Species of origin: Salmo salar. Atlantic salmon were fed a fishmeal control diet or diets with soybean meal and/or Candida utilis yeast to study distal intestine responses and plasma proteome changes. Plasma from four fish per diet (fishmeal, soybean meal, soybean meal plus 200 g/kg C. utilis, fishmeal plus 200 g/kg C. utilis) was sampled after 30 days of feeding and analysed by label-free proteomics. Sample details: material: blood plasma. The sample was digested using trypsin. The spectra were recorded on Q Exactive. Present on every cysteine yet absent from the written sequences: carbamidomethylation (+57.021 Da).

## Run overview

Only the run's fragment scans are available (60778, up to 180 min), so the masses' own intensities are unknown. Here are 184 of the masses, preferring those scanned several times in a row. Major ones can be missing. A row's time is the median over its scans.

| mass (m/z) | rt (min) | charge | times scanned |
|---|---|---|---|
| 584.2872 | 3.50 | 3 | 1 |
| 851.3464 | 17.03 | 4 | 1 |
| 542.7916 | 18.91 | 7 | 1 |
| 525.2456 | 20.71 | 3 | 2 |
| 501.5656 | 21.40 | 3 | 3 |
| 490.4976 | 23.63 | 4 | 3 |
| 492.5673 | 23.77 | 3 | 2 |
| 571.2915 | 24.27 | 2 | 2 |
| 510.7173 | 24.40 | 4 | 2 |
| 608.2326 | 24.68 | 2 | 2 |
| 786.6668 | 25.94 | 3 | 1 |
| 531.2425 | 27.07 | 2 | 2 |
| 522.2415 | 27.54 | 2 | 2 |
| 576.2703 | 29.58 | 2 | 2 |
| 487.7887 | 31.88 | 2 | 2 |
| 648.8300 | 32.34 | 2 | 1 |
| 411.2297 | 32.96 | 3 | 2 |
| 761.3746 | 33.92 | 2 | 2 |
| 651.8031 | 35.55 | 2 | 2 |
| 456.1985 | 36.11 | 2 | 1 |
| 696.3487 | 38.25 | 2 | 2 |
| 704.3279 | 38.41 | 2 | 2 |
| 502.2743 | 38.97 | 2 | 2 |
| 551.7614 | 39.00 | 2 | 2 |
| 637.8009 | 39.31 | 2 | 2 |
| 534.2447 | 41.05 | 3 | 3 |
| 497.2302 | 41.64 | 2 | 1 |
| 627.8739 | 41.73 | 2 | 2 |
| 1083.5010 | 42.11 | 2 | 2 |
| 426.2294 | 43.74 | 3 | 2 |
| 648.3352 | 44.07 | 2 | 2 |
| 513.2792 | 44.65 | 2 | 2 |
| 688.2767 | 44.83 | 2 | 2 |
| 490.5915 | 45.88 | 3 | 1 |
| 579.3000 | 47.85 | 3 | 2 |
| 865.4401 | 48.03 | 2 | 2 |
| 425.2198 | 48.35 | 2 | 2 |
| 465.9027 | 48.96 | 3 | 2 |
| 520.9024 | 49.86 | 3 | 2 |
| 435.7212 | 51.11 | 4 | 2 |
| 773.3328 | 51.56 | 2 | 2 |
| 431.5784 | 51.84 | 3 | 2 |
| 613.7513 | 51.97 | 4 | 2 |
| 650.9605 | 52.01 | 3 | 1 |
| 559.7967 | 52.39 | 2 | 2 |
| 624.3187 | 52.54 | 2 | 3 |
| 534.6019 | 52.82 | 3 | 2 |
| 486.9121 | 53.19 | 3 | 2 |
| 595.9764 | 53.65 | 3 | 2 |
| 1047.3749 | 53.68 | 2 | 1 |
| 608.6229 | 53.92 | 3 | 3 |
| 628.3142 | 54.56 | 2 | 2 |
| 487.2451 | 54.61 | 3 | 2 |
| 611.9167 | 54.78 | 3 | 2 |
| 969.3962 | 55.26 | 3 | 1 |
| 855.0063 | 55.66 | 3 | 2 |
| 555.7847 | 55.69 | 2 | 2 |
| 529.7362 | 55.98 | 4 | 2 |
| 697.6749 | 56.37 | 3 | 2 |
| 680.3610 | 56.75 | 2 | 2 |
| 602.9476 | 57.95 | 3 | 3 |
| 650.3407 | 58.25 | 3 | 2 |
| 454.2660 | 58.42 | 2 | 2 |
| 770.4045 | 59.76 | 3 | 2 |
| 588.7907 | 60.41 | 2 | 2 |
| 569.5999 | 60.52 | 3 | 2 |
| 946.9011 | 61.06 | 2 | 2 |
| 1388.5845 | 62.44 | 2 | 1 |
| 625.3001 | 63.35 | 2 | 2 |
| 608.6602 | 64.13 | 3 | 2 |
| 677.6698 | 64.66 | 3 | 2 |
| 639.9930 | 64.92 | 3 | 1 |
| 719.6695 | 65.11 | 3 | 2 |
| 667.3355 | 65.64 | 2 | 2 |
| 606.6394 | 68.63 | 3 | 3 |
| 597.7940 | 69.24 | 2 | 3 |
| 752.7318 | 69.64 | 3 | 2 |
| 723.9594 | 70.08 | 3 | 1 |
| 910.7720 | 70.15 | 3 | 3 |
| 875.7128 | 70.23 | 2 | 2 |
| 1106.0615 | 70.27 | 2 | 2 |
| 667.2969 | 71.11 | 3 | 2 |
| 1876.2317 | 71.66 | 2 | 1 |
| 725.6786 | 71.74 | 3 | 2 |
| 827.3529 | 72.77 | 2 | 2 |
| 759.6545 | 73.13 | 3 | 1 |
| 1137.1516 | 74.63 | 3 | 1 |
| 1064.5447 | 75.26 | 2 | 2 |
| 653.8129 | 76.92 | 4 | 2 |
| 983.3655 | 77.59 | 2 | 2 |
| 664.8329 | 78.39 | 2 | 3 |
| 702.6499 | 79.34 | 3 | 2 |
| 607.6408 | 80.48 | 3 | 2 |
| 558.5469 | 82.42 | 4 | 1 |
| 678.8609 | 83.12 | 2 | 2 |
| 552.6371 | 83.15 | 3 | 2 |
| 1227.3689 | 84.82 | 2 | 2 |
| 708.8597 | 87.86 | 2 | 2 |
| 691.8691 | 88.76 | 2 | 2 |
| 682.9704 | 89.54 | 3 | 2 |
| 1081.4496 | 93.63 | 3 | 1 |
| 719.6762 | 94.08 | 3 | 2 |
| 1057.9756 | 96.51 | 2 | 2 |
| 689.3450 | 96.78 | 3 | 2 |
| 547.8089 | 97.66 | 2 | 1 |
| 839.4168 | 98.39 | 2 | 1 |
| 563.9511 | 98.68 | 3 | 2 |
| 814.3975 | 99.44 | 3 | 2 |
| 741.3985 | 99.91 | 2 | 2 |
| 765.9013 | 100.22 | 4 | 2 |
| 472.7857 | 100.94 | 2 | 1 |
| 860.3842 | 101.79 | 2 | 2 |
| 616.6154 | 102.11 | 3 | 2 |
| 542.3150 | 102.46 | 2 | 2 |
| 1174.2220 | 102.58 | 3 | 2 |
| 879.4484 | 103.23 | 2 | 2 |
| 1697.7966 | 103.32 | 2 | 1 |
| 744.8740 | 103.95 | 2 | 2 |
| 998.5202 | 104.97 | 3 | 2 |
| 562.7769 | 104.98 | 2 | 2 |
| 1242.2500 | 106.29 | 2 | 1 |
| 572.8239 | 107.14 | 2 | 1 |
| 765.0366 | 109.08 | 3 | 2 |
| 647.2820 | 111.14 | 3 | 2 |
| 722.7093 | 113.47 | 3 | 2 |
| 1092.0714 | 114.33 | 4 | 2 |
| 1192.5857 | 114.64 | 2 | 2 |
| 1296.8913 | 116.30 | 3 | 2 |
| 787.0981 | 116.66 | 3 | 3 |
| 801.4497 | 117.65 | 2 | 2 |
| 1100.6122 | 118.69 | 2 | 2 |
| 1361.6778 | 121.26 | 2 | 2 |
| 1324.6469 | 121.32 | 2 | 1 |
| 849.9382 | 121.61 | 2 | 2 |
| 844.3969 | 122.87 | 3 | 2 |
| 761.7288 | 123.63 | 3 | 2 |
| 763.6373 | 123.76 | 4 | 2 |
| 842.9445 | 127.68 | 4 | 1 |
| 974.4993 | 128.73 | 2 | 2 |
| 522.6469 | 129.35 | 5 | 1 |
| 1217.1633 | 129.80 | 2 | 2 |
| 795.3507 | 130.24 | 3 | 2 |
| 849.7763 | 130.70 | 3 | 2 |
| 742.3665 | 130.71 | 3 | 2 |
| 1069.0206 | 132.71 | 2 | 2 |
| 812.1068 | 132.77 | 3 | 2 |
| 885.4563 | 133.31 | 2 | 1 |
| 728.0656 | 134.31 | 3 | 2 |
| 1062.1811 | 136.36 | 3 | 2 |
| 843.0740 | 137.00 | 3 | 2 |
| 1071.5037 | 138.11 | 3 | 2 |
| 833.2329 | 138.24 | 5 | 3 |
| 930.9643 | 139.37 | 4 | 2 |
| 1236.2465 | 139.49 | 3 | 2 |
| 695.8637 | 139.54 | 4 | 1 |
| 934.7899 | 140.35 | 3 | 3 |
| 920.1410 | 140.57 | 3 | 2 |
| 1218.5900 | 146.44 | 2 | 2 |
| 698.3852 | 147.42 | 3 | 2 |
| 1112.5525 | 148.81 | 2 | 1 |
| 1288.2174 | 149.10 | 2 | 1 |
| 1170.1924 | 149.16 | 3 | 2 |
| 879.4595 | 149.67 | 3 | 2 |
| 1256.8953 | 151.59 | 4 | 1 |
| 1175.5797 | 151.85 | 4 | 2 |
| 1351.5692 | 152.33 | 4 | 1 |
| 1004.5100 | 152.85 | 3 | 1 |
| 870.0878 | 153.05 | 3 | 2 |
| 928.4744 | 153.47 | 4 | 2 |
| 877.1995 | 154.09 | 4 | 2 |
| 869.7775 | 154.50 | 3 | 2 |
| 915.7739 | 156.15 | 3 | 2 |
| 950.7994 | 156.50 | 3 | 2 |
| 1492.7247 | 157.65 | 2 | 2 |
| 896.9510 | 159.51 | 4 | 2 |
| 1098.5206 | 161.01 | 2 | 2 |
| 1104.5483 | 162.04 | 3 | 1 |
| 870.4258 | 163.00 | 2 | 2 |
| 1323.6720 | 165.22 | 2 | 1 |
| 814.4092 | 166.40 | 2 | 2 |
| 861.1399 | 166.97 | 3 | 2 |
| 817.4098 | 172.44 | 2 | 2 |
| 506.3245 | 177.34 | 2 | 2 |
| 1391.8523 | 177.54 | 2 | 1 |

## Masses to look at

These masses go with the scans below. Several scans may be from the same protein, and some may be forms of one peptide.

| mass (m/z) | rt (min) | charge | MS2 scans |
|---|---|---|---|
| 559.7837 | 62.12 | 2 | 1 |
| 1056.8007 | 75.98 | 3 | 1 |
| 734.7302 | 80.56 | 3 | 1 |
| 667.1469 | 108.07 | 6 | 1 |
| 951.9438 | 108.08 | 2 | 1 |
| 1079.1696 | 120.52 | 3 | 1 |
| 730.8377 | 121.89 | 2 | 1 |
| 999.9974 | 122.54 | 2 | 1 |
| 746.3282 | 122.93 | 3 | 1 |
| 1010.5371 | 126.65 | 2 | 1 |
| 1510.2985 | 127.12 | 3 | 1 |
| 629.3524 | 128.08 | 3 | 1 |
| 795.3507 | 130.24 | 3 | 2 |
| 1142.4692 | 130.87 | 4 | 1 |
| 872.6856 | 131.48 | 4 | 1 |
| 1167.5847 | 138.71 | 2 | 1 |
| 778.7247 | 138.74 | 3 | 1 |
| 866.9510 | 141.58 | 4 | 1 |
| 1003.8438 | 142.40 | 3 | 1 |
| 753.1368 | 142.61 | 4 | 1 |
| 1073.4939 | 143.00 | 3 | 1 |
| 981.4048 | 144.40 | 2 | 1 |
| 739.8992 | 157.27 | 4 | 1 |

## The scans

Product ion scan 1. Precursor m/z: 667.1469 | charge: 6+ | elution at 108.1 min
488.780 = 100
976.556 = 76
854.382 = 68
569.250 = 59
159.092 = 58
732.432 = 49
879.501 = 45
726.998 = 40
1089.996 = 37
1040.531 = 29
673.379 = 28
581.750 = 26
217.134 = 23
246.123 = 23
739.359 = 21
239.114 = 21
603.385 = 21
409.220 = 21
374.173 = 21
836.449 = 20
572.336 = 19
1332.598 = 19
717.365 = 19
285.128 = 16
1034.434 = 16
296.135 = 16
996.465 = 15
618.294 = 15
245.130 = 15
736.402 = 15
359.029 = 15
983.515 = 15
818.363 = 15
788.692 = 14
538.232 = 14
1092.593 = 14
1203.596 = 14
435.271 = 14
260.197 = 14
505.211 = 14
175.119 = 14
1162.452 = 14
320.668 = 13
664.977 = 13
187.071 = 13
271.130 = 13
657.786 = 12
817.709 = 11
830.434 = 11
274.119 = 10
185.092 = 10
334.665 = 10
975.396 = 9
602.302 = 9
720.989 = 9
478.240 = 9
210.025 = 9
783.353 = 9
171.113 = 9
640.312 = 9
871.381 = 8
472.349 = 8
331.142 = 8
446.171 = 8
Peaks accounted for: -
Best match: no confident match

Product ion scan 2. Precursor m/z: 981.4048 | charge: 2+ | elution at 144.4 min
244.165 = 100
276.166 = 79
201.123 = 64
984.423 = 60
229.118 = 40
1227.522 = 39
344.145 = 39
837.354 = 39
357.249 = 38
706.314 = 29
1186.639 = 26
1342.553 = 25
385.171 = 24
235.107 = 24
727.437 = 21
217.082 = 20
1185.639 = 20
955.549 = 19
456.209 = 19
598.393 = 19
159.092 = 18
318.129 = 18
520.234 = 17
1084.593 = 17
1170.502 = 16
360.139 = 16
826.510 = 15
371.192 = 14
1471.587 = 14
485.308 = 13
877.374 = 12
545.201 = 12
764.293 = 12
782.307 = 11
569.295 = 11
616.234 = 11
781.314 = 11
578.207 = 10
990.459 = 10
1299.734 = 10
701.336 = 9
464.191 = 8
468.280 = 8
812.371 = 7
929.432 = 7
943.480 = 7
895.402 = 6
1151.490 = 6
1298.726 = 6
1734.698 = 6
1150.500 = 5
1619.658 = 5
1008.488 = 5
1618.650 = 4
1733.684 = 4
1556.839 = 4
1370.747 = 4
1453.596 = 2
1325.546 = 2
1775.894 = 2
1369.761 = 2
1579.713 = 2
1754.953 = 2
Peaks accounted for: 276.166 (y2) | 520.234 (y4) | 706.314 (y5) | 837.354 (y6) | 984.423 (y7) | 1170.502 (y8) | 1227.522 (y9) | 1342.553 (y10) | 1471.587 (y11) | 1618.650 (y12) | 1733.684 (y13) | 229.118 (b2) | 344.145 (b3) | 201.123 (a2) | 217.082 (internal-DT) | 318.129 (internal-MW) | 159.092 (imm W) | 1619.658 (y12 M+1) | 1734.698 (y13 M+1)
Best match: DIDFEDGWFMWEDTR 99%

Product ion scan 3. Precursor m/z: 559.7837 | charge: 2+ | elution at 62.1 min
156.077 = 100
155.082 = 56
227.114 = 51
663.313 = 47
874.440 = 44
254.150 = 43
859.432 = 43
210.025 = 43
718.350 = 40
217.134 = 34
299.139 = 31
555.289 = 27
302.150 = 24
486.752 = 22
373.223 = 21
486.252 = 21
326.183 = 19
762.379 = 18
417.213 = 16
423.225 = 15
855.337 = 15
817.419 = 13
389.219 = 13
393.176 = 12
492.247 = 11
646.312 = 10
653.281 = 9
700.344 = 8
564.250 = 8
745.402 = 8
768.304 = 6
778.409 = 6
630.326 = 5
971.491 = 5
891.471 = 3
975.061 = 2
Peaks accounted for: 156.077 (y1) | 227.114 (y2) | 326.183 (y3) | 555.289 (y5) | 718.350 (y6) | 817.419 (y7) | 874.440 (y8) | 971.491 (y9) | 486.252 (y9++) | 302.150 (b3) | 700.344 (y6-H2O) | 217.134 (a2) | 155.082 (internal-PG) | 254.150 (internal-PGV) | 393.176 (internal-YTQ) | 417.213 (internal-PGVY) | 492.247 (internal-VYTQ) | 486.752 (y9++ M+1)
Best match: FPGVYTQVAH 99%

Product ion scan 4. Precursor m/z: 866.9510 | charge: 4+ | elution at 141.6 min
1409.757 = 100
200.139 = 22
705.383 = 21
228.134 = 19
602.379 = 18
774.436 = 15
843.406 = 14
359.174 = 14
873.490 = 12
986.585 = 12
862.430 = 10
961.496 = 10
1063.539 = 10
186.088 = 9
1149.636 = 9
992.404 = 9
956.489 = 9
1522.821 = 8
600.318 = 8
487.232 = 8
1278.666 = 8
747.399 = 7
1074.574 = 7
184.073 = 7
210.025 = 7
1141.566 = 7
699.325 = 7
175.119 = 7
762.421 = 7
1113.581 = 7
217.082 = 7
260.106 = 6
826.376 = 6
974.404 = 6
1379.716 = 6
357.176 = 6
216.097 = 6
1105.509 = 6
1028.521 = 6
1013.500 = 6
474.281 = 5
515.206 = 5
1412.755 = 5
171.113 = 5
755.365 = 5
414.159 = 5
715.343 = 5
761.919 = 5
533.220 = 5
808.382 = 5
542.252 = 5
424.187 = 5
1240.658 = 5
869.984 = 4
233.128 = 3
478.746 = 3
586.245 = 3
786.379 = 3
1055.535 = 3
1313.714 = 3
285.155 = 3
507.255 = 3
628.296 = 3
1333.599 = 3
Peaks accounted for: 175.119 (y1) | 474.281 (y3) | 602.379 (y4) | 774.436 (y6) | 873.490 (y7) | 986.585 (y8) | 1149.636 (y9) | 1409.757 (y11) | 705.383 (y11++) | 1522.821 (y12) | 761.919 (y12++) | 1063.539 (y18++) | 228.134 (b2) | 359.174 (b3) | 487.232 (b4) | 600.318 (b5) | 715.343 (b6) | 786.379 (b7) | 843.406 (b8) | 956.489 (b9) | 1013.500 (b10) | 1141.566 (b11) | 826.376 (b8-NH3) | 200.139 (a2) | 171.113 (internal-GL) | 186.088 (internal-GQ) | 216.097 (internal-SQ) | 217.082 (internal-TD) | 260.106 (internal-MQ) | 285.155 (internal-GQV) | 357.176 (internal-QID) | 424.187 (internal-PYY) | 762.421 (y12++ M+1)
Best match: NLMQIDAGLGQVVATDTSQIPYYLVGDKWIR 99%

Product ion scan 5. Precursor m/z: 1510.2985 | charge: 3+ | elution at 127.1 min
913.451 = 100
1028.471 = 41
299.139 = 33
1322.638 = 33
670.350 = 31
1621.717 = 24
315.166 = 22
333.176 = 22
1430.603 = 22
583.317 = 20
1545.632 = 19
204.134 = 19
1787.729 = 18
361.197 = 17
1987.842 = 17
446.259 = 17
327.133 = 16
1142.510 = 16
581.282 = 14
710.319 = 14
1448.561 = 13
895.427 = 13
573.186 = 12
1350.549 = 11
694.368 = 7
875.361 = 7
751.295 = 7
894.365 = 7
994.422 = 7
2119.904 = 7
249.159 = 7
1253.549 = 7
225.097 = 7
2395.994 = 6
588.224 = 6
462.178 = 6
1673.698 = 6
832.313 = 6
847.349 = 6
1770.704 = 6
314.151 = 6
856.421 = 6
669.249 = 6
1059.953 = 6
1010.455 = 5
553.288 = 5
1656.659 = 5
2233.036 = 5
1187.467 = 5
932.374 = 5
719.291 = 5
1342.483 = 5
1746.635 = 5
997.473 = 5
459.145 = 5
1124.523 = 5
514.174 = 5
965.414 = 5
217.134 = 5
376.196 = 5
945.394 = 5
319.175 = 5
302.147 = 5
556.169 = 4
Peaks accounted for: 204.134 (y2) | 333.176 (y3) | 446.259 (y4) | 583.317 (y5) | 670.350 (y6) | 856.421 (y7) | 913.451 (y8) | 1028.471 (y9) | 1142.510 (y10) | 1430.603 (y12) | 1545.632 (y13) | 1673.698 (y14) | 1787.729 (y15) | 894.365 (y15++) | 1987.842 (y17) | 994.422 (y17++) | 1059.953 (y18++) | 327.133 (b2) | 932.374 (b8) | 1448.561 (b12) | 315.166 (y3-H2O) | 895.427 (y8-H2O) | 1010.455 (y9-H2O) | 1124.523 (y10-H2O) | 1253.549 (y11-NH3) | 1656.659 (y14-NH3) | 1770.704 (y15-NH3) | 299.139 (a2) | 225.097 (internal-SH) | 302.147 (internal-GPF) | 459.145 (internal-NNDD) | 462.178 (internal-CGPF) | 719.291 (internal-PFGCWA)
Best match: YYSCGPFGCWAVNNNDDIYLMSLNQDCQNN[+0.9840]GWSHIEGK isolated at M+1 85% or none of these 15%

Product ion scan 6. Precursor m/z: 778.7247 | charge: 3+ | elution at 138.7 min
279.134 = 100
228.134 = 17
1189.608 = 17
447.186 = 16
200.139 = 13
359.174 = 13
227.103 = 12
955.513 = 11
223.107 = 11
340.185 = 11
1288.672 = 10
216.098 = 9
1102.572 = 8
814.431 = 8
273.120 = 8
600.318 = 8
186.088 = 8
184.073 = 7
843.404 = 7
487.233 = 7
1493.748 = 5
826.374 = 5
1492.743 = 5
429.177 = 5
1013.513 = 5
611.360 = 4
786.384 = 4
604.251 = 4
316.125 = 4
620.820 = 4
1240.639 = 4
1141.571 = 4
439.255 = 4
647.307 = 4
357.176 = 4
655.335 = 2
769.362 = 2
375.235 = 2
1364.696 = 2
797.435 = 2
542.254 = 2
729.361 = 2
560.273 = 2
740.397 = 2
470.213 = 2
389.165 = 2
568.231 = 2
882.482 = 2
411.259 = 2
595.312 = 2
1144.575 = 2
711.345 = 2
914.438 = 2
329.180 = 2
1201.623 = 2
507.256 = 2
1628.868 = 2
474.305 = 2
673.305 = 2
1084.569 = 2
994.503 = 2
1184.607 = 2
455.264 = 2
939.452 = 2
Against scan 4, this peptide measures about 1130.62 Da lighter. The peaks in common include that scan's b2, b3, b4, b5, b7, b8, b10 and b11. Moved by the same mass: that scan's y11 to 279.134 (y2 here).
Peaks accounted for: 279.134 (y2) | 228.134 (b2) | 359.174 (b3) | 487.233 (b4) | 600.318 (b5) | 786.384 (b7) | 843.404 (b8) | 1013.513 (b10) | 1141.571 (b11) | 1240.639 (b12) | 470.213 (b4-NH3) | 769.362 (b7-NH3) | 826.374 (b8-NH3) | 939.452 (b9-NH3) | 200.139 (a2) | 186.088 (internal-GQ) | 216.098 (internal-SQ) | 329.180 (internal-SQI) | 357.176 (internal-QID) | 389.165 (internal-ATDT)
Best match: NLMQIDAGLGQVVATDTSQIPY 90%

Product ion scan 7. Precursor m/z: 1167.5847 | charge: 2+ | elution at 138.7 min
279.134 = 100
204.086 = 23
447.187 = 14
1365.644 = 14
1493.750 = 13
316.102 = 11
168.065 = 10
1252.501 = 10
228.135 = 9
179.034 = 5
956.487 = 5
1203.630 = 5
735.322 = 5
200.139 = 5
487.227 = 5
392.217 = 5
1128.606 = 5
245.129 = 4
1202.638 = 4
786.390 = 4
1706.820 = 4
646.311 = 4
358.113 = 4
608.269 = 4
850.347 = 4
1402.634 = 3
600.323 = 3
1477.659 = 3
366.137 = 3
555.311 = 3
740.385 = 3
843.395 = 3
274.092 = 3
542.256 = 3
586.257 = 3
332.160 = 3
Same neutral mass as scan 6, in a different charge state and at about the same time. The peaks in common include that scan's b2, b4, b5, b7, b8 and y2.
Peaks accounted for: 279.134 (y2) | 392.217 (y3) | 228.135 (b2) | 487.227 (b4) | 600.323 (b5) | 786.390 (b7) | 843.395 (b8) | 956.487 (b9) | 1493.750 (b15-H2O) | 200.139 (a2) | 245.129 (internal-LM)
Best match: NLMQIDAGLGQVVATDTSQIPY 90%

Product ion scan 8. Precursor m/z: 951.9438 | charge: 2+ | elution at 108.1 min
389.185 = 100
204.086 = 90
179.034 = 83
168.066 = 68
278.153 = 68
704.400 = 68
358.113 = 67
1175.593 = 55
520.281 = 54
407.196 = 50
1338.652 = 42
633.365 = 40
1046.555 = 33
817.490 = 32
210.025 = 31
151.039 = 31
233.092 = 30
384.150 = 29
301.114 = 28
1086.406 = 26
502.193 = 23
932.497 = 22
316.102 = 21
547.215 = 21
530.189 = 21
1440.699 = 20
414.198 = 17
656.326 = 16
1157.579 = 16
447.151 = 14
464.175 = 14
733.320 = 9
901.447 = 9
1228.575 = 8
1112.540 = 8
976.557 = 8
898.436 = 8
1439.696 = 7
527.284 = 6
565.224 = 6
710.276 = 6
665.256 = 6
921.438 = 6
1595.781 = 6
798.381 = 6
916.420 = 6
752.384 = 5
Peaks accounted for: 278.153 (y2) | 407.196 (y3) | 520.281 (y4) | 633.365 (y5) | 704.400 (y6) | 817.490 (y7) | 932.497 (y8) | 1046.555 (y9) | 1175.593 (y10) | 1338.652 (y11) | 1439.696 (y12) | 464.175 (b4) | 565.224 (b5) | 1086.406 (b9) | 389.185 (y3-H2O) | 1157.579 (y10-H2O) | 447.151 (b4-NH3) | 547.215 (b5-H2O) | 710.276 (b6-H2O) | 301.114 (internal-N[+0.9840]AN) | 414.198 (internal-NDIA)
Best match: YN[+0.9840]ANTYENDIALIEMK 90% or YNAN[+0.9840]TYENDIALIEMK 5%
The doubt is over which residue is modified.

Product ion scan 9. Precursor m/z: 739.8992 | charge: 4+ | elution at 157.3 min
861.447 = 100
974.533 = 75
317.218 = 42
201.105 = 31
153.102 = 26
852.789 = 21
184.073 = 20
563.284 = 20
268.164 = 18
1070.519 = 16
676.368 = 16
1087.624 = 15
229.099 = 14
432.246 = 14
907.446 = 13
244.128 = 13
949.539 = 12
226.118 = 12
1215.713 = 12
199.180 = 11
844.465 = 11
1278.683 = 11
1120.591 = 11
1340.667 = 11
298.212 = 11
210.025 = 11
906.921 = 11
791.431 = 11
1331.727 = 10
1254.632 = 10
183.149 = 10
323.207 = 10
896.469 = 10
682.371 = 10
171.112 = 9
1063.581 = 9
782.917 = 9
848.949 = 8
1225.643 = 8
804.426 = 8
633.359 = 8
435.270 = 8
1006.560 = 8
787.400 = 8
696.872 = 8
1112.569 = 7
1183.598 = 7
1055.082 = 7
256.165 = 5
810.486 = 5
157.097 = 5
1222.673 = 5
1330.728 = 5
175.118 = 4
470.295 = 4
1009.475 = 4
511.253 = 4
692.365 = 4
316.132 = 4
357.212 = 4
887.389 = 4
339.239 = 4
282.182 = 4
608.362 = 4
Peaks accounted for: 317.218 (y3) | 432.246 (y4) | 563.284 (y5) | 676.368 (y6) | 804.426 (y7) | 861.447 (y8) | 974.533 (y9) | 1087.624 (y10) | 1215.713 (y11) | 608.362 (y11++) | 1330.728 (y12) | 1006.560 (y18++) | 1063.581 (y19++) | 1278.683 (y23++) | 852.789 (y23+++) | 896.469 (y24+++) | 696.872 (y25++++) | 171.112 (b2) | 268.164 (b3) | 787.400 (y7-NH3) | 153.102 (b2-H2O) | 201.105 (internal-PM-CO) | 229.099 (internal-PM) | 244.128 (internal-KD) | 316.132 (internal-PMS) | 339.239 (internal-PLK) | 357.212 (internal-LKD) | 470.295 (internal-LKDI) | 682.371 (internal-PLKDID) | 1331.727 (y12 M+1)
Best match: LGPMSTELNN[+0.9840]PLKDIDKIIGQLMDGLK isolated at M+2 75% or LGPMSTELN[+0.9840]NPLKDIDKIIGQLMDGLK isolated at M+2 10%

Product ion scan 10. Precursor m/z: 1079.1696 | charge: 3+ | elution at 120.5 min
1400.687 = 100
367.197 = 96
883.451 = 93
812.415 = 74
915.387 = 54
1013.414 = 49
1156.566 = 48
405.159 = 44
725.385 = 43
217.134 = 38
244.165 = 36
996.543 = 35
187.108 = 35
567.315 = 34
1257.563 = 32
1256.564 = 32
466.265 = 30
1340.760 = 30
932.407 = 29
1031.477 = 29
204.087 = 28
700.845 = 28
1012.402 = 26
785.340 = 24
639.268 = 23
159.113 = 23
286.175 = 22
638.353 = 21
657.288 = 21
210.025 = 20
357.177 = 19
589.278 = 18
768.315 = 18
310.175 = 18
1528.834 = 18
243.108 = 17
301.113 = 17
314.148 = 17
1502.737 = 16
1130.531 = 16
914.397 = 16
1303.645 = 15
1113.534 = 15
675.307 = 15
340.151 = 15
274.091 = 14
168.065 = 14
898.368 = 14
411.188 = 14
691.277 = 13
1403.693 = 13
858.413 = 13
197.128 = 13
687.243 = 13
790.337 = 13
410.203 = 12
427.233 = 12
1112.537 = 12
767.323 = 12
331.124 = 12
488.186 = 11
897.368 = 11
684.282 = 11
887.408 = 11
Peaks accounted for: 310.175 (y2) | 367.197 (y3) | 466.265 (y4) | 567.315 (y5) | 638.353 (y6) | 725.385 (y7) | 812.415 (y8) | 883.451 (y9) | 996.543 (y10) | 1156.566 (y11) | 1303.645 (y12) | 1400.687 (y13) | 700.845 (y13++) | 357.177 (b3) | 657.288 (b7) | 785.340 (b8) | 932.407 (b9) | 1031.477 (b10) | 340.151 (b3-NH3) | 410.203 (b4-H2O) | 411.188 (b4-NH3) | 639.268 (b7-H2O) | 767.323 (b8-H2O) | 768.315 (b8-NH3) | 914.397 (b9-H2O) | 915.387 (b9-NH3) | 1112.537 (b11-H2O) | 1113.534 (b11-NH3) | 243.108 (internal-GAN) | 301.113 (internal-GDQ) | 405.159 (internal-PFC) | 589.278 (internal-PFCLA)
Best match: QLDAGGDQFVVGANM[+15.9949]NDSPFCLASSATVGYK 90%

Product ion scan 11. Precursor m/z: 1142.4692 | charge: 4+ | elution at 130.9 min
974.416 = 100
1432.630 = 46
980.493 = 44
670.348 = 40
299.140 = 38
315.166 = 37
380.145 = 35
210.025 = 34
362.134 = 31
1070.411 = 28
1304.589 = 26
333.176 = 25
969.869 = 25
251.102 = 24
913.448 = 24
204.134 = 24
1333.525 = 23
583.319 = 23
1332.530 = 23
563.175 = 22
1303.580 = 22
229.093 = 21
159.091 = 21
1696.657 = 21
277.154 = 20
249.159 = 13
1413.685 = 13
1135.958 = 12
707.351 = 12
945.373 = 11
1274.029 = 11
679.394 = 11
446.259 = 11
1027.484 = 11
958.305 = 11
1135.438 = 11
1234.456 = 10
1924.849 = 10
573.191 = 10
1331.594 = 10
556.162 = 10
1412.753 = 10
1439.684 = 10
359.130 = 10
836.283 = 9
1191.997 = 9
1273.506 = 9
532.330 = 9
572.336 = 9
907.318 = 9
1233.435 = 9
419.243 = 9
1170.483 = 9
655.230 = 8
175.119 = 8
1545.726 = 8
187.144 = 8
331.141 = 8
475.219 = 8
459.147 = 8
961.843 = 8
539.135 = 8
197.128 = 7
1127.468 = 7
Peaks accounted for: 204.134 (y2) | 333.176 (y3) | 446.259 (y4) | 583.319 (y5) | 670.348 (y6) | 913.448 (y8) | 1027.484 (y9) | 1696.657 (y14) | 1135.958 (y19++) | 1274.029 (y21++) | 315.166 (y3-H2O) | 1070.411 (y18-H2O++) | 1127.468 (y19-NH3++) | 299.140 (a2) | 331.141 (internal-GWS) | 459.147 (internal-NNDD) | 159.091 (imm W)
Best match: YYSCGPFGCWAVNNNDDIYLM[+15.9949]SLNQDCQNNGWSHIEGK, carrying an aluminium ion in place of three protons (+23.958 Da) at an undetermined site 40% or none of these 60%

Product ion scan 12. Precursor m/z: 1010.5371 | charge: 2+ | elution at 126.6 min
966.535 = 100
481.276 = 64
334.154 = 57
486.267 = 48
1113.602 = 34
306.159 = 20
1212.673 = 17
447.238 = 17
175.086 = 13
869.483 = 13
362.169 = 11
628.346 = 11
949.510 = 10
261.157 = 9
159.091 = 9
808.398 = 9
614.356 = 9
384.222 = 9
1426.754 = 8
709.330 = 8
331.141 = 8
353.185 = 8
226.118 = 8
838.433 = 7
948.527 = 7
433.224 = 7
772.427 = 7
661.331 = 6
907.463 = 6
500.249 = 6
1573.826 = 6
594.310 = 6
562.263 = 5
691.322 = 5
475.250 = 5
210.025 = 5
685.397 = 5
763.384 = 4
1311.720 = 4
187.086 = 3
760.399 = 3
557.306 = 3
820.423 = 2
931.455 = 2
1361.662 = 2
Peaks accounted for: 261.157 (y2) | 486.267 (y4) | 614.356 (y5) | 685.397 (y6) | 772.427 (y7) | 869.483 (y8) | 966.535 (y9) | 1113.602 (y10) | 557.306 (y10++) | 1212.673 (y11) | 1311.720 (y12) | 1426.754 (y13) | 1573.826 (y14) | 334.154 (b2) | 447.238 (b3) | 594.310 (b4) | 709.330 (b5) | 808.398 (b6) | 907.463 (b7) | 948.527 (y9-H2O) | 949.510 (y9-NH3) | 475.250 (y9-NH3++) | 691.322 (b5-H2O) | 306.159 (a2) | 226.118 (internal-PQ) | 362.169 (internal-FDV) | 384.222 (internal-PSAK) | 481.276 (internal-PPSAK) | 562.263 (internal-WLFD) | 159.091 (imm W)
Best match: FWLFDVVFPPSAKPQNK 99%

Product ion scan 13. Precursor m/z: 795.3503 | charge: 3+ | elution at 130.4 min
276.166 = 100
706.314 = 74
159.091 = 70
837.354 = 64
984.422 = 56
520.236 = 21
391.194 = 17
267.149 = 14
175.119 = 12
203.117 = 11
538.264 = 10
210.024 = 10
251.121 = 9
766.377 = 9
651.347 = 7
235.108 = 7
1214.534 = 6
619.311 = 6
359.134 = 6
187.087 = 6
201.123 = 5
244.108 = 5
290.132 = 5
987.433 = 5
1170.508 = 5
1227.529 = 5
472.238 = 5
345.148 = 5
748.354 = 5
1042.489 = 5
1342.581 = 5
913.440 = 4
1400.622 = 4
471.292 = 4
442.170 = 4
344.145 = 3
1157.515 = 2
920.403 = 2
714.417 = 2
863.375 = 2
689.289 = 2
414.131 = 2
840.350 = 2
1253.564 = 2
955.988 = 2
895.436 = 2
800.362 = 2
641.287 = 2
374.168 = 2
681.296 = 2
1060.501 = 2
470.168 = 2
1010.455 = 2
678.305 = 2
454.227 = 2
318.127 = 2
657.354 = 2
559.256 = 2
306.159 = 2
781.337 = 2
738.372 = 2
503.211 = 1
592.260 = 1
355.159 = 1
Compared with scan 2, this peptide measures about 422.23 Da heavier. Recurring here: that scan's y2, y4, y5, y6, y7, y8 and y9. Moved by the same mass: scan 2's b2 to 651.347 (b5 here), b3 to 766.377 (b6 here).
Peaks accounted for: 175.119 (y1) | 276.166 (y2) | 391.194 (y3) | 520.236 (y4) | 706.314 (y5) | 837.354 (y6) | 984.422 (y7) | 1170.508 (y8) | 1227.529 (y9) | 538.264 (b4) | 651.347 (b5) | 766.377 (b6) | 913.440 (b7) | 1042.489 (b8) | 1157.515 (b9) | 1214.534 (b10) | 1400.622 (b11) | 374.168 (y3-NH3) | 503.211 (y4-NH3) | 689.289 (y5-NH3) | 345.148 (y5-NH3++) | 203.117 (b3-H2O++) | 895.436 (b7-H2O) | 267.149 (a2) | 244.108 (internal-GW) | 290.132 (internal-MW-CO) | 318.127 (internal-MW) | 344.145 (internal-DID) | 359.134 (internal-DGW) | 472.238 (internal-KDID) | 159.091 (imm W)
Best match: FFKDIDFEDGWFMWEDTR 99%

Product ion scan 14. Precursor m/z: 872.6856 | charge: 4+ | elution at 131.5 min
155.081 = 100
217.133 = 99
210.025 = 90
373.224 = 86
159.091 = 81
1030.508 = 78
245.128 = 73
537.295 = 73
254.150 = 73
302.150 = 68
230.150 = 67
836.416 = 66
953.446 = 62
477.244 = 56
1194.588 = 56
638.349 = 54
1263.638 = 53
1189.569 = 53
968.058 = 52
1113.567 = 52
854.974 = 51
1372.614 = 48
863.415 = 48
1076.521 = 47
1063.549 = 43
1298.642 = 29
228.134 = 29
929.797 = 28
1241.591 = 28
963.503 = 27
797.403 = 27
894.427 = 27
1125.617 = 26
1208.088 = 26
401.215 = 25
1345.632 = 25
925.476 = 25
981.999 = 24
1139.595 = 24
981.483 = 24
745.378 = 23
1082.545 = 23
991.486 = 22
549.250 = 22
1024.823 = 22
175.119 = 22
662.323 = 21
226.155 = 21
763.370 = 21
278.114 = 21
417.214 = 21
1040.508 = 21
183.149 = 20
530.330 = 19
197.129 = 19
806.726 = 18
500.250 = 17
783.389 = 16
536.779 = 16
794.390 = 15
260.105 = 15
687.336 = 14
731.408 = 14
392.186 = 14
Peaks accounted for: 537.295 (y4) | 638.349 (y5) | 981.999 (y16++) | 1194.588 (y19++) | 1298.642 (y21++) | 797.403 (y26++++) | 245.128 (b2) | 302.150 (b3) | 401.215 (b4) | 963.503 (b9) | 1263.638 (b11) | 763.370 (b13++) | 228.134 (y2-H2O) | 392.186 (y3-NH3) | 745.378 (y13-H2O++) | 1030.508 (y17-H2O++) | 1082.545 (b10-H2O) | 217.133 (a2) | 373.224 (a4) | 254.150 (internal-PGV) | 417.214 (internal-PGVY) | 159.091 (imm W)
Best match: FPGVYTQVAHYFDWIRTHTGWSTVTKYNL 90%

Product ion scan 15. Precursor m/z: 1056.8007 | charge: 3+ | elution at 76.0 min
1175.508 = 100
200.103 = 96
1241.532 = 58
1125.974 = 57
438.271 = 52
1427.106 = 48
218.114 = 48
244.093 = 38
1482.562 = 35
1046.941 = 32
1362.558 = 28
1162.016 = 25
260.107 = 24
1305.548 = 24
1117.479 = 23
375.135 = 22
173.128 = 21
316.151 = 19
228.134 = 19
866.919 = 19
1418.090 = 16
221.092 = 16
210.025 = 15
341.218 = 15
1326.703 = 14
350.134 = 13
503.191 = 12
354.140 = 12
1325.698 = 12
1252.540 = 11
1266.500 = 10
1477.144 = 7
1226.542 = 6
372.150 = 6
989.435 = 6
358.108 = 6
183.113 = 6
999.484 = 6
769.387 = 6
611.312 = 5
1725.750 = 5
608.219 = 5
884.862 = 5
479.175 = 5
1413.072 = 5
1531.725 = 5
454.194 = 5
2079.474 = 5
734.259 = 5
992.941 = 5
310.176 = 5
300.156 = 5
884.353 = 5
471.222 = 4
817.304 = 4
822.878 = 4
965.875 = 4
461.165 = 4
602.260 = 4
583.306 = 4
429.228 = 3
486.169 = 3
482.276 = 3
Peaks accounted for: 218.114 (y2) | 221.092 (b2) | 350.134 (b3) | 479.175 (b4) | 608.219 (b5) | 1266.500 (b11) | 1482.562 (b13) | 884.353 (b15++) | 989.435 (b17++) | 1046.941 (b18++) | 1125.974 (b20++) | 1175.508 (b21++) | 1362.558 (b24++) | 200.103 (y2-H2O) | 300.156 (y3-NH3) | 461.165 (b4-H2O) | 734.259 (b7-H2O) | 1418.090 (b25-NH3++) | 316.151 (internal-IDS) | 372.150 (internal-QDQ) | 375.135 (internal-MQD) | 471.222 (internal-QDQV) | 503.191 (internal-MQDQ) | 583.306 (internal-PIDSAV) | 884.862 (b15++ M+1)
Best match: YGEEEGSTFHETDERPIDSAVMQDQVQA 90%

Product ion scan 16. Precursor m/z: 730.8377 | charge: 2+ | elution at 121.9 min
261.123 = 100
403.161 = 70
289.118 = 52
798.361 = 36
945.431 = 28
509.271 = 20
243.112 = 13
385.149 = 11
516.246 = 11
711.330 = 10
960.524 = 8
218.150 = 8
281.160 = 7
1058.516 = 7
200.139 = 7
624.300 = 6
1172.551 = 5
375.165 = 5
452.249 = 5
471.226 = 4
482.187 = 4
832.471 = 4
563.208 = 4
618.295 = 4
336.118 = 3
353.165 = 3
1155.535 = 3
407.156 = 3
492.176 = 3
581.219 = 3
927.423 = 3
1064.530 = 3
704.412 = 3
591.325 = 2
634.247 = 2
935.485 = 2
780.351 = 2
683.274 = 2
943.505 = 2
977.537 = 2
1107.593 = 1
Peaks accounted for: -
Best match: not identified

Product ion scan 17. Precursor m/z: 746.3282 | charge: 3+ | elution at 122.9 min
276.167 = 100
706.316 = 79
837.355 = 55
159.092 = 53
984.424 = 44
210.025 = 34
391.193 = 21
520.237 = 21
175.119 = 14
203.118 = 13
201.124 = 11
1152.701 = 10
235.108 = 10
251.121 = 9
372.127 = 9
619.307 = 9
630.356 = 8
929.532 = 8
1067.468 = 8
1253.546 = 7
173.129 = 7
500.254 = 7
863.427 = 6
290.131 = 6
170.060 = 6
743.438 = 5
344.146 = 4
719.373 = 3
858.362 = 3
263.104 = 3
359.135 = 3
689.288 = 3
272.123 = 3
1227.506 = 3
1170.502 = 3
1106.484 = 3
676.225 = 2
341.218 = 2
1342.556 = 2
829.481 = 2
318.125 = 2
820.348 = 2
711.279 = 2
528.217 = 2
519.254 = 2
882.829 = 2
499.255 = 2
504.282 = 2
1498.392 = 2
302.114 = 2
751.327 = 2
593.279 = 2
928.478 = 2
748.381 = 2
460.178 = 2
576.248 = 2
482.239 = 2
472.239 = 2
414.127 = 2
Against scan 13, this peptide measures about 147.07 Da lighter. Shared peaks include scan 13's y1, y4, y5, y6, y7 and y8. Shifted by that mass: scan 13's b4 to 391.193 (b3 here), b5 to 504.282 (b4 here), b6 to 619.307 (b5 here), b10 to 1067.468 (b9 here), b11 to 1253.546 (b10 here).
Peaks accounted for: 175.119 (y1) | 520.237 (y4) | 706.316 (y5) | 837.355 (y6) | 984.424 (y7) | 1170.502 (y8) | 1342.556 (y10) | 276.167 (b2) | 391.193 (b3) | 504.282 (b4) | 619.307 (b5) | 1067.468 (b9) | 1253.546 (b10) | 689.288 (y5-NH3) | 235.108 (internal-DF-CO) | 263.104 (internal-DF) | 290.131 (internal-MW-CO) | 318.125 (internal-MW) | 344.146 (internal-DID) | 359.135 (internal-DGW) | 472.239 (internal-KDID) | 159.092 (imm W)
Best match: FKDIDFEDGWFMWEDTR 99%

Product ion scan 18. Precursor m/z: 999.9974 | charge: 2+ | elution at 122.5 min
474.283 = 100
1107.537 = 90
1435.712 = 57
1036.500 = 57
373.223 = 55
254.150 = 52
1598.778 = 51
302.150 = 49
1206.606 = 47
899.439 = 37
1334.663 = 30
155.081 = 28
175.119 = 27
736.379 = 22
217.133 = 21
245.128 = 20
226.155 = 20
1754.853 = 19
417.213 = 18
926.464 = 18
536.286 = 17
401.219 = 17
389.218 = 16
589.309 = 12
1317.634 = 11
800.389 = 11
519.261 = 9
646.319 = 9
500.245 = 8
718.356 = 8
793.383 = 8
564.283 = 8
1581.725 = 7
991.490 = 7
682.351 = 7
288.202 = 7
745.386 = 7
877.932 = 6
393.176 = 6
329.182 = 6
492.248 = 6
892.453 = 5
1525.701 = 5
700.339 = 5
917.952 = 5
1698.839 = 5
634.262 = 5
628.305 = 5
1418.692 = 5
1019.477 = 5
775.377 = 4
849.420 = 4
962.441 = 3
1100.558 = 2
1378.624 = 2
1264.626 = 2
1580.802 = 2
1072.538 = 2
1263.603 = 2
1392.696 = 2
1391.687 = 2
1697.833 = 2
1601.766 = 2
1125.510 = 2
Against scan 3, this peptide measures about 880.43 Da heavier. Recurring here: scan 3's b3. Shifted by that mass: that scan's y1 to 1036.500 (y7 here), y2 to 1107.537 (y8 here), y3 to 1206.606 (y9 here), y5 to 1435.712 (y11 here), y6 to 1598.778 (y12 here).
Peaks accounted for: 175.119 (y1) | 288.202 (y2) | 474.283 (y3) | 589.309 (y4) | 736.379 (y5) | 899.439 (y6) | 1036.500 (y7) | 1107.537 (y8) | 1206.606 (y9) | 1334.663 (y10) | 1435.712 (y11) | 718.356 (y11++) | 1598.778 (y12) | 1697.833 (y13) | 849.420 (y13++) | 1754.853 (y14) | 877.932 (y14++) | 926.464 (y15++) | 245.128 (b2) | 302.150 (b3) | 401.219 (b4) | 564.283 (b5) | 793.383 (b7) | 892.453 (b8) | 1100.558 (b10) | 1263.603 (b11) | 1525.701 (b13) | 1019.477 (y7-NH3) | 1317.634 (y10-NH3) | 1418.692 (y11-NH3) | 1581.725 (y12-NH3) | 917.952 (y15-NH3++) | 775.377 (b7-H2O) | 217.133 (a2) | 373.223 (a4) | 536.286 (a5) | 991.490 (parent-NH3++) | 155.081 (internal-PG) | 254.150 (internal-PGV) | 329.182 (internal-TQV) | 393.176 (internal-YTQ) | 417.213 (internal-PGVY) | 492.248 (internal-VYTQ) | 646.319 (internal-PGVYTQ)
Best match: FPGVYTQVAHYFDWIR 99%

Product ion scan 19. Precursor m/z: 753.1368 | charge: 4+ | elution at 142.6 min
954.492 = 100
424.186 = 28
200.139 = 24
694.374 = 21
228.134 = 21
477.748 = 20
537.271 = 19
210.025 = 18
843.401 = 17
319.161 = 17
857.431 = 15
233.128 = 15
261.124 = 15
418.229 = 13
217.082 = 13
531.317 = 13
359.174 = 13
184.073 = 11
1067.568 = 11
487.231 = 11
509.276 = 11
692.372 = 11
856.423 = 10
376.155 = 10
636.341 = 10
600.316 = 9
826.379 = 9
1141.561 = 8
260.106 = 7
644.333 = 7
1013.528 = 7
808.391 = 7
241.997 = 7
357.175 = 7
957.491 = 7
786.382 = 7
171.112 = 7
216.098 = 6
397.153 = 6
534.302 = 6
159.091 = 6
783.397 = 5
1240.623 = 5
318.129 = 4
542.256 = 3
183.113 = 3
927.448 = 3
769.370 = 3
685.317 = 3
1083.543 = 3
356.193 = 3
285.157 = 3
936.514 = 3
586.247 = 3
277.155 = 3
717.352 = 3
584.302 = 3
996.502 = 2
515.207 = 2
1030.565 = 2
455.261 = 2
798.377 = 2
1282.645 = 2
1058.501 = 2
Relative to scan 4, this peptide measures about 455.26 Da lighter. Recurring here: scan 4's b2, b3, b4, b5, b7, b8 and b11. Shifted by that mass, divided by the ion's charge: scan 4's y7 to 418.229 (y4 here), y8 to 531.317 (y5 here), y9 to 694.374 (y6 here), y11 to 954.492 (y8 here), y11++ to 477.748 (y8++ here).
Peaks accounted for: 319.161 (y3) | 418.229 (y4) | 531.317 (y5) | 694.374 (y6) | 857.431 (y7) | 954.492 (y8) | 477.748 (y8++) | 1067.568 (y9) | 534.302 (y9++) | 1282.645 (y11) | 692.372 (y12++) | 228.134 (b2) | 359.174 (b3) | 487.231 (b4) | 600.316 (b5) | 786.382 (b7) | 843.401 (b8) | 1013.528 (b10) | 1141.561 (b11) | 1240.623 (b12) | 769.370 (b7-NH3) | 826.379 (b8-NH3) | 200.139 (a2) | 171.112 (internal-GL) | 216.098 (internal-SQ) | 217.082 (internal-TD) | 233.128 (internal-PY-CO) | 260.106 (internal-MQ) | 261.124 (internal-PY) | 277.155 (internal-YL) | 285.157 (internal-GQV) | 318.129 (internal-TDT) | 356.193 (internal-GLGQ) | 357.175 (internal-QID) | 424.186 (internal-PYY) | 537.271 (internal-IPYY) | 636.341 (internal-PYYLV)
Best match: NLMQIDAGLGQVVATDTSQIPYYLVGDK 99%

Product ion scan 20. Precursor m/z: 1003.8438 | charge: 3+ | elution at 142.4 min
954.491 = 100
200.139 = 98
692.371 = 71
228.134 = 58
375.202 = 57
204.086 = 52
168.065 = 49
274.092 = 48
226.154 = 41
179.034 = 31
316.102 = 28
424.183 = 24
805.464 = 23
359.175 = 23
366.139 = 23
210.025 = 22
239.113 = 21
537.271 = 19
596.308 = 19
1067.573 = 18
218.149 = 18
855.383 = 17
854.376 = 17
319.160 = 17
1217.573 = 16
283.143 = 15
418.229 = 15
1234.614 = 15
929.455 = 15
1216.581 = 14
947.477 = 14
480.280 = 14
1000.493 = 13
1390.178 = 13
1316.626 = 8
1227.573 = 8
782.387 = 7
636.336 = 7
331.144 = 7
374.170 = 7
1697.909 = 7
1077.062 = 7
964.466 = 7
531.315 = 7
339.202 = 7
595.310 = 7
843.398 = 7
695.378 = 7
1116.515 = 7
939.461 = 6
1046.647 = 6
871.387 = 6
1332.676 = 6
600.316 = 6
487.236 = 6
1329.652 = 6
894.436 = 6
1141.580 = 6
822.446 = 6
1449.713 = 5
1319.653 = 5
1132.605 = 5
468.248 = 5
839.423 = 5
Same neutral mass as scan 19, in a different charge state and at about the same time. Recurring here: scan 19's b8, b11, y3, y4, y5, y8, y9 and y12++.
Peaks accounted for: 319.160 (y3) | 418.229 (y4) | 531.315 (y5) | 954.491 (y8) | 1067.573 (y9) | 692.371 (y12++) | 228.134 (b2) | 359.175 (b3) | 487.236 (b4) | 600.316 (b5) | 843.398 (b8) | 1141.580 (b11) | 839.423 (y7-H2O) | 939.461 (b9-NH3) | 200.139 (a2) | 339.202 (internal-QIP) | 424.183 (internal-PYY) | 537.271 (internal-IPYY) | 636.336 (internal-PYYLV)
Best match: NLMQIDAGLGQVVATDTSQIPYYLVGDK 90%

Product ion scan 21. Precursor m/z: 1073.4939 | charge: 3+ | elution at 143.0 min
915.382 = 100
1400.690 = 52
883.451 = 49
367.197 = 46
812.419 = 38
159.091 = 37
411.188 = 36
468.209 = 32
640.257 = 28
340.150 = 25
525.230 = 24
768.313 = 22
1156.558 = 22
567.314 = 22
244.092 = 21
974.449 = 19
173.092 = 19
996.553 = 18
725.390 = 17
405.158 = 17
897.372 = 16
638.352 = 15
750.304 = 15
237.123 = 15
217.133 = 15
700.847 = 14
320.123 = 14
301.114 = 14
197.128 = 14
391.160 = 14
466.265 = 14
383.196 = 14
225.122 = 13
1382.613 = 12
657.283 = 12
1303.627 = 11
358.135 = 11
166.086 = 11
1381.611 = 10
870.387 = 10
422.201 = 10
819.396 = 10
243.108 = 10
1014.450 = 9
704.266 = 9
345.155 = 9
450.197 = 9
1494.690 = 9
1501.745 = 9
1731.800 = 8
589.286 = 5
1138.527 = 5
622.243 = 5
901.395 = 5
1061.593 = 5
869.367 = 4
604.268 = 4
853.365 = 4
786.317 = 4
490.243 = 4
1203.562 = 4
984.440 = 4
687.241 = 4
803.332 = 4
Compared with scan 10, this peptide measures about 17.03 Da lighter. The peaks in common include that scan's y6, y7, y8, y9, y11, y12, y13 and y13++. Shifted by that mass: scan 10's b3 to 340.150, b7 to 640.257, b8 to 768.313, b9 to 915.382, b10 to 1014.450.
Peaks accounted for: 367.197 (y3) | 466.265 (y4) | 567.314 (y5) | 638.352 (y6) | 725.390 (y7) | 812.419 (y8) | 883.451 (y9) | 1156.558 (y11) | 1303.627 (y12) | 1400.690 (y13) | 700.847 (y13++) | 225.122 (b2) | 340.150 (b3) | 411.188 (b4) | 468.209 (b5) | 525.230 (b6) | 640.257 (b7) | 768.313 (b8) | 915.382 (b9) | 1014.450 (b10) | 450.197 (b5-H2O) | 622.243 (b7-H2O) | 750.304 (b8-H2O) | 897.372 (b9-H2O) | 197.128 (a2) | 173.092 (internal-AT) | 243.108 (internal-GAN) | 244.092 (internal-DQ) | 301.114 (internal-GDQ) | 358.135 (internal-GGDQ) | 391.160 (internal-DQF) | 405.158 (internal-PFC)
Best match: [-17.0265]-QLDAGGDQFVVGANM[+15.9949]NDSPFCLASSATVGYK 90%

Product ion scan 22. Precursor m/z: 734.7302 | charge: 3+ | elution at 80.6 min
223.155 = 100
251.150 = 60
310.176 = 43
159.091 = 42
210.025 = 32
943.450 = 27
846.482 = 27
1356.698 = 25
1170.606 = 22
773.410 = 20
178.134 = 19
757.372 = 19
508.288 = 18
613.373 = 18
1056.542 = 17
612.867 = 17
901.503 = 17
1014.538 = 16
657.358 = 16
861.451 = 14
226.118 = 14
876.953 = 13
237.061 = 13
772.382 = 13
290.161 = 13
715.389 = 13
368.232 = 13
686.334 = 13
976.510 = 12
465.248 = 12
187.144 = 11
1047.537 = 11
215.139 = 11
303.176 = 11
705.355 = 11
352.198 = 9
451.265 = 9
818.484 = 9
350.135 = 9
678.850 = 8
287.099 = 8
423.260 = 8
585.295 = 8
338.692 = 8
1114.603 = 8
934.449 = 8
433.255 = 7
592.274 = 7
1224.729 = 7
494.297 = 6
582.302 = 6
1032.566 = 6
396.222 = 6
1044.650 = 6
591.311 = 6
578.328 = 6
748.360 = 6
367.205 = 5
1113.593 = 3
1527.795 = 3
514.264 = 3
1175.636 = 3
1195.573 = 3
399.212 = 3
Peaks accounted for: 310.176 (y2) | 423.260 (y3) | 494.297 (y4) | 657.358 (y5) | 772.382 (y6) | 1113.593 (y9) | 1170.606 (y10) | 1356.698 (y11) | 678.850 (y11++) | 976.510 (y18++) | 251.150 (b2) | 352.198 (b3) | 451.265 (b4) | 508.288 (b5) | 303.176 (b6++) | 338.692 (b7++) | 367.205 (b8++) | 846.482 (b9) | 1032.566 (b10) | 773.410 (b15++) | 433.255 (b4-H2O) | 715.389 (b8-H2O) | 1527.795 (b15-H2O) | 223.155 (a2) | 818.484 (a9) | 187.144 (internal-IT-CO) | 215.139 (internal-IT) | 226.118 (internal-GPA) | 350.135 (internal-DYA) | 582.302 (internal-PAGIWG) | 159.091 (imm W)
Best match: HITVGPAGIWGVNKDYAIYK 99%

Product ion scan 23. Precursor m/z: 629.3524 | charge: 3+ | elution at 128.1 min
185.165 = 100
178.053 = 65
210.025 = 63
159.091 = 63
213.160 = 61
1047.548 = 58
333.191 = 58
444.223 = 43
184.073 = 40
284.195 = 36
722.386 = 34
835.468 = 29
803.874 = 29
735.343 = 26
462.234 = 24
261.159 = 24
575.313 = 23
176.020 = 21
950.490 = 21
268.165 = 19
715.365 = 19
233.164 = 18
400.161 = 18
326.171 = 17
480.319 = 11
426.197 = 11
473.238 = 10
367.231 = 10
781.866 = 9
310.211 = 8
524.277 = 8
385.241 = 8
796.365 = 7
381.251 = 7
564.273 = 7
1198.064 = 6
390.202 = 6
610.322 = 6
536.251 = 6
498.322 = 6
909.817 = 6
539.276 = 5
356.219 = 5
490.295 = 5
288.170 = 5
Peaks accounted for: 333.191 (y2) | 462.234 (y3) | 575.313 (y4) | 722.386 (y5) | 835.468 (y6) | 950.490 (y7) | 1047.548 (y8) | 524.277 (y8++) | 213.160 (b2) | 284.195 (b3) | 498.322 (b5) | 444.223 (y3-H2O) | 480.319 (b5-H2O) | 185.165 (a2) | 233.164 (internal-LF-CO) | 261.159 (internal-LF) | 326.171 (internal-PDL) | 385.241 (internal-VAIT) | 390.202 (internal-FIE) | 473.238 (internal-PDLF) | 715.365 (internal-PDLFIE) | 159.091 (imm W)
Best match: IVAITLNNPDLFIEWK 99%

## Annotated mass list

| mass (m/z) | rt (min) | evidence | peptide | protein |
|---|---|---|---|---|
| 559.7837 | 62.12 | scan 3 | FPGVYTQVAH | cfi |
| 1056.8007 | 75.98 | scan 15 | YGEEEGSTFHETDERPIDSAVMQDQVQA | lcat |
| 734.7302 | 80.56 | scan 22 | HITVGPAGIWGVNKDYAIYK | fel |
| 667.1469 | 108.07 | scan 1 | unknown | - |
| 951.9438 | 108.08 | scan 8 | YN[+0.9840]ANTYENDIALIEMK (site uncertain) | cfi |
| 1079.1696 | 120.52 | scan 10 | QLDAGGDQFVVGANM[+15.9949]NDSPFCLASSATVGYK | a variant or close relative of fel |
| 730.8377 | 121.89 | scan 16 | unknown | - |
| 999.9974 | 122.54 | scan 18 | FPGVYTQVAHYFDWIR | cfi |
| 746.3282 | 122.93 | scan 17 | FKDIDFEDGWFMWEDTR | lcat |
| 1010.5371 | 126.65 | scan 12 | FWLFDVVFPPSAKPQNK | lcat |
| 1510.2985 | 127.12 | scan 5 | YYSCGPFGCWAVNNNDDIYLMSLNQDCQNN[+0.9840]GWSHIEGK isolated at M+1 | fel |
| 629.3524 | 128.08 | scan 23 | IVAITLNNPDLFIEWK | Aspartate aminotransferase (A0ABM3CJZ4) |
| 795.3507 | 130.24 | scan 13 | FFKDIDFEDGWFMWEDTR | lcat |
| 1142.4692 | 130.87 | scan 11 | YYSCGPFGCWAVNNNDDIYLM[+15.9949]SLNQDCQNNGWSHIEGK with an aluminium ion in place of three protons (+23.958 Da); the site is not settled (only a guess) | fel, if the peptide is right |
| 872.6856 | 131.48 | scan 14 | FPGVYTQVAHYFDWIRTHTGWSTVTKYNL | cfi |
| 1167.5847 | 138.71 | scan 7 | NLMQIDAGLGQVVATDTSQIPY | fel |
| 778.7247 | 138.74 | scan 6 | NLMQIDAGLGQVVATDTSQIPY | fel |
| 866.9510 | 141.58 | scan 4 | NLMQIDAGLGQVVATDTSQIPYYLVGDKWIR | fel |
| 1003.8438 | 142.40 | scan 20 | NLMQIDAGLGQVVATDTSQIPYYLVGDK | fel |
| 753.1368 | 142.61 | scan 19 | NLMQIDAGLGQVVATDTSQIPYYLVGDK | fel |
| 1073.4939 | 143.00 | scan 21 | [-17.0265]-QLDAGGDQFVVGANM[+15.9949]NDSPFCLASSATVGYK | a variant or close relative of fel |
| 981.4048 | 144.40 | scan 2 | DIDFEDGWFMWEDTR | lcat |
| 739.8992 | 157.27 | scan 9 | LGPMSTELNN[+0.9840]PLKDIDKIIGQLMDGLK isolated at M+2 (uncertain) | LOW QUALITY PROTEIN: ectonucleotide pyrophosphatase/phosphodiesterase family member 2-like (A0ABM3D1C0) |

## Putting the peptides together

- Scans 2, 12, 13, 15 and 17: 5 peptides of Phosphatidylcholine-sterol acyltransferase (lcat, A0A1S3KMB6). These scans cover residues 23-39, 304-321 and 421-448 of its 456 residues.
- Scans 3, 8, 14 and 18: 4 peptides of LOW QUALITY PROTEIN: complement factor I (cfi, A0ABM3EF61). These scans cover residues 524-539 and 659-687 of its 687 residues.
- Scans 4, 5, 6, 7, 10, 19, 20, 21 and 22: 6 peptides of Fish-egg lectin isoform X1 (fel, A0ABM3F1X3) or of its close relatives. Scan 11 may belong here too.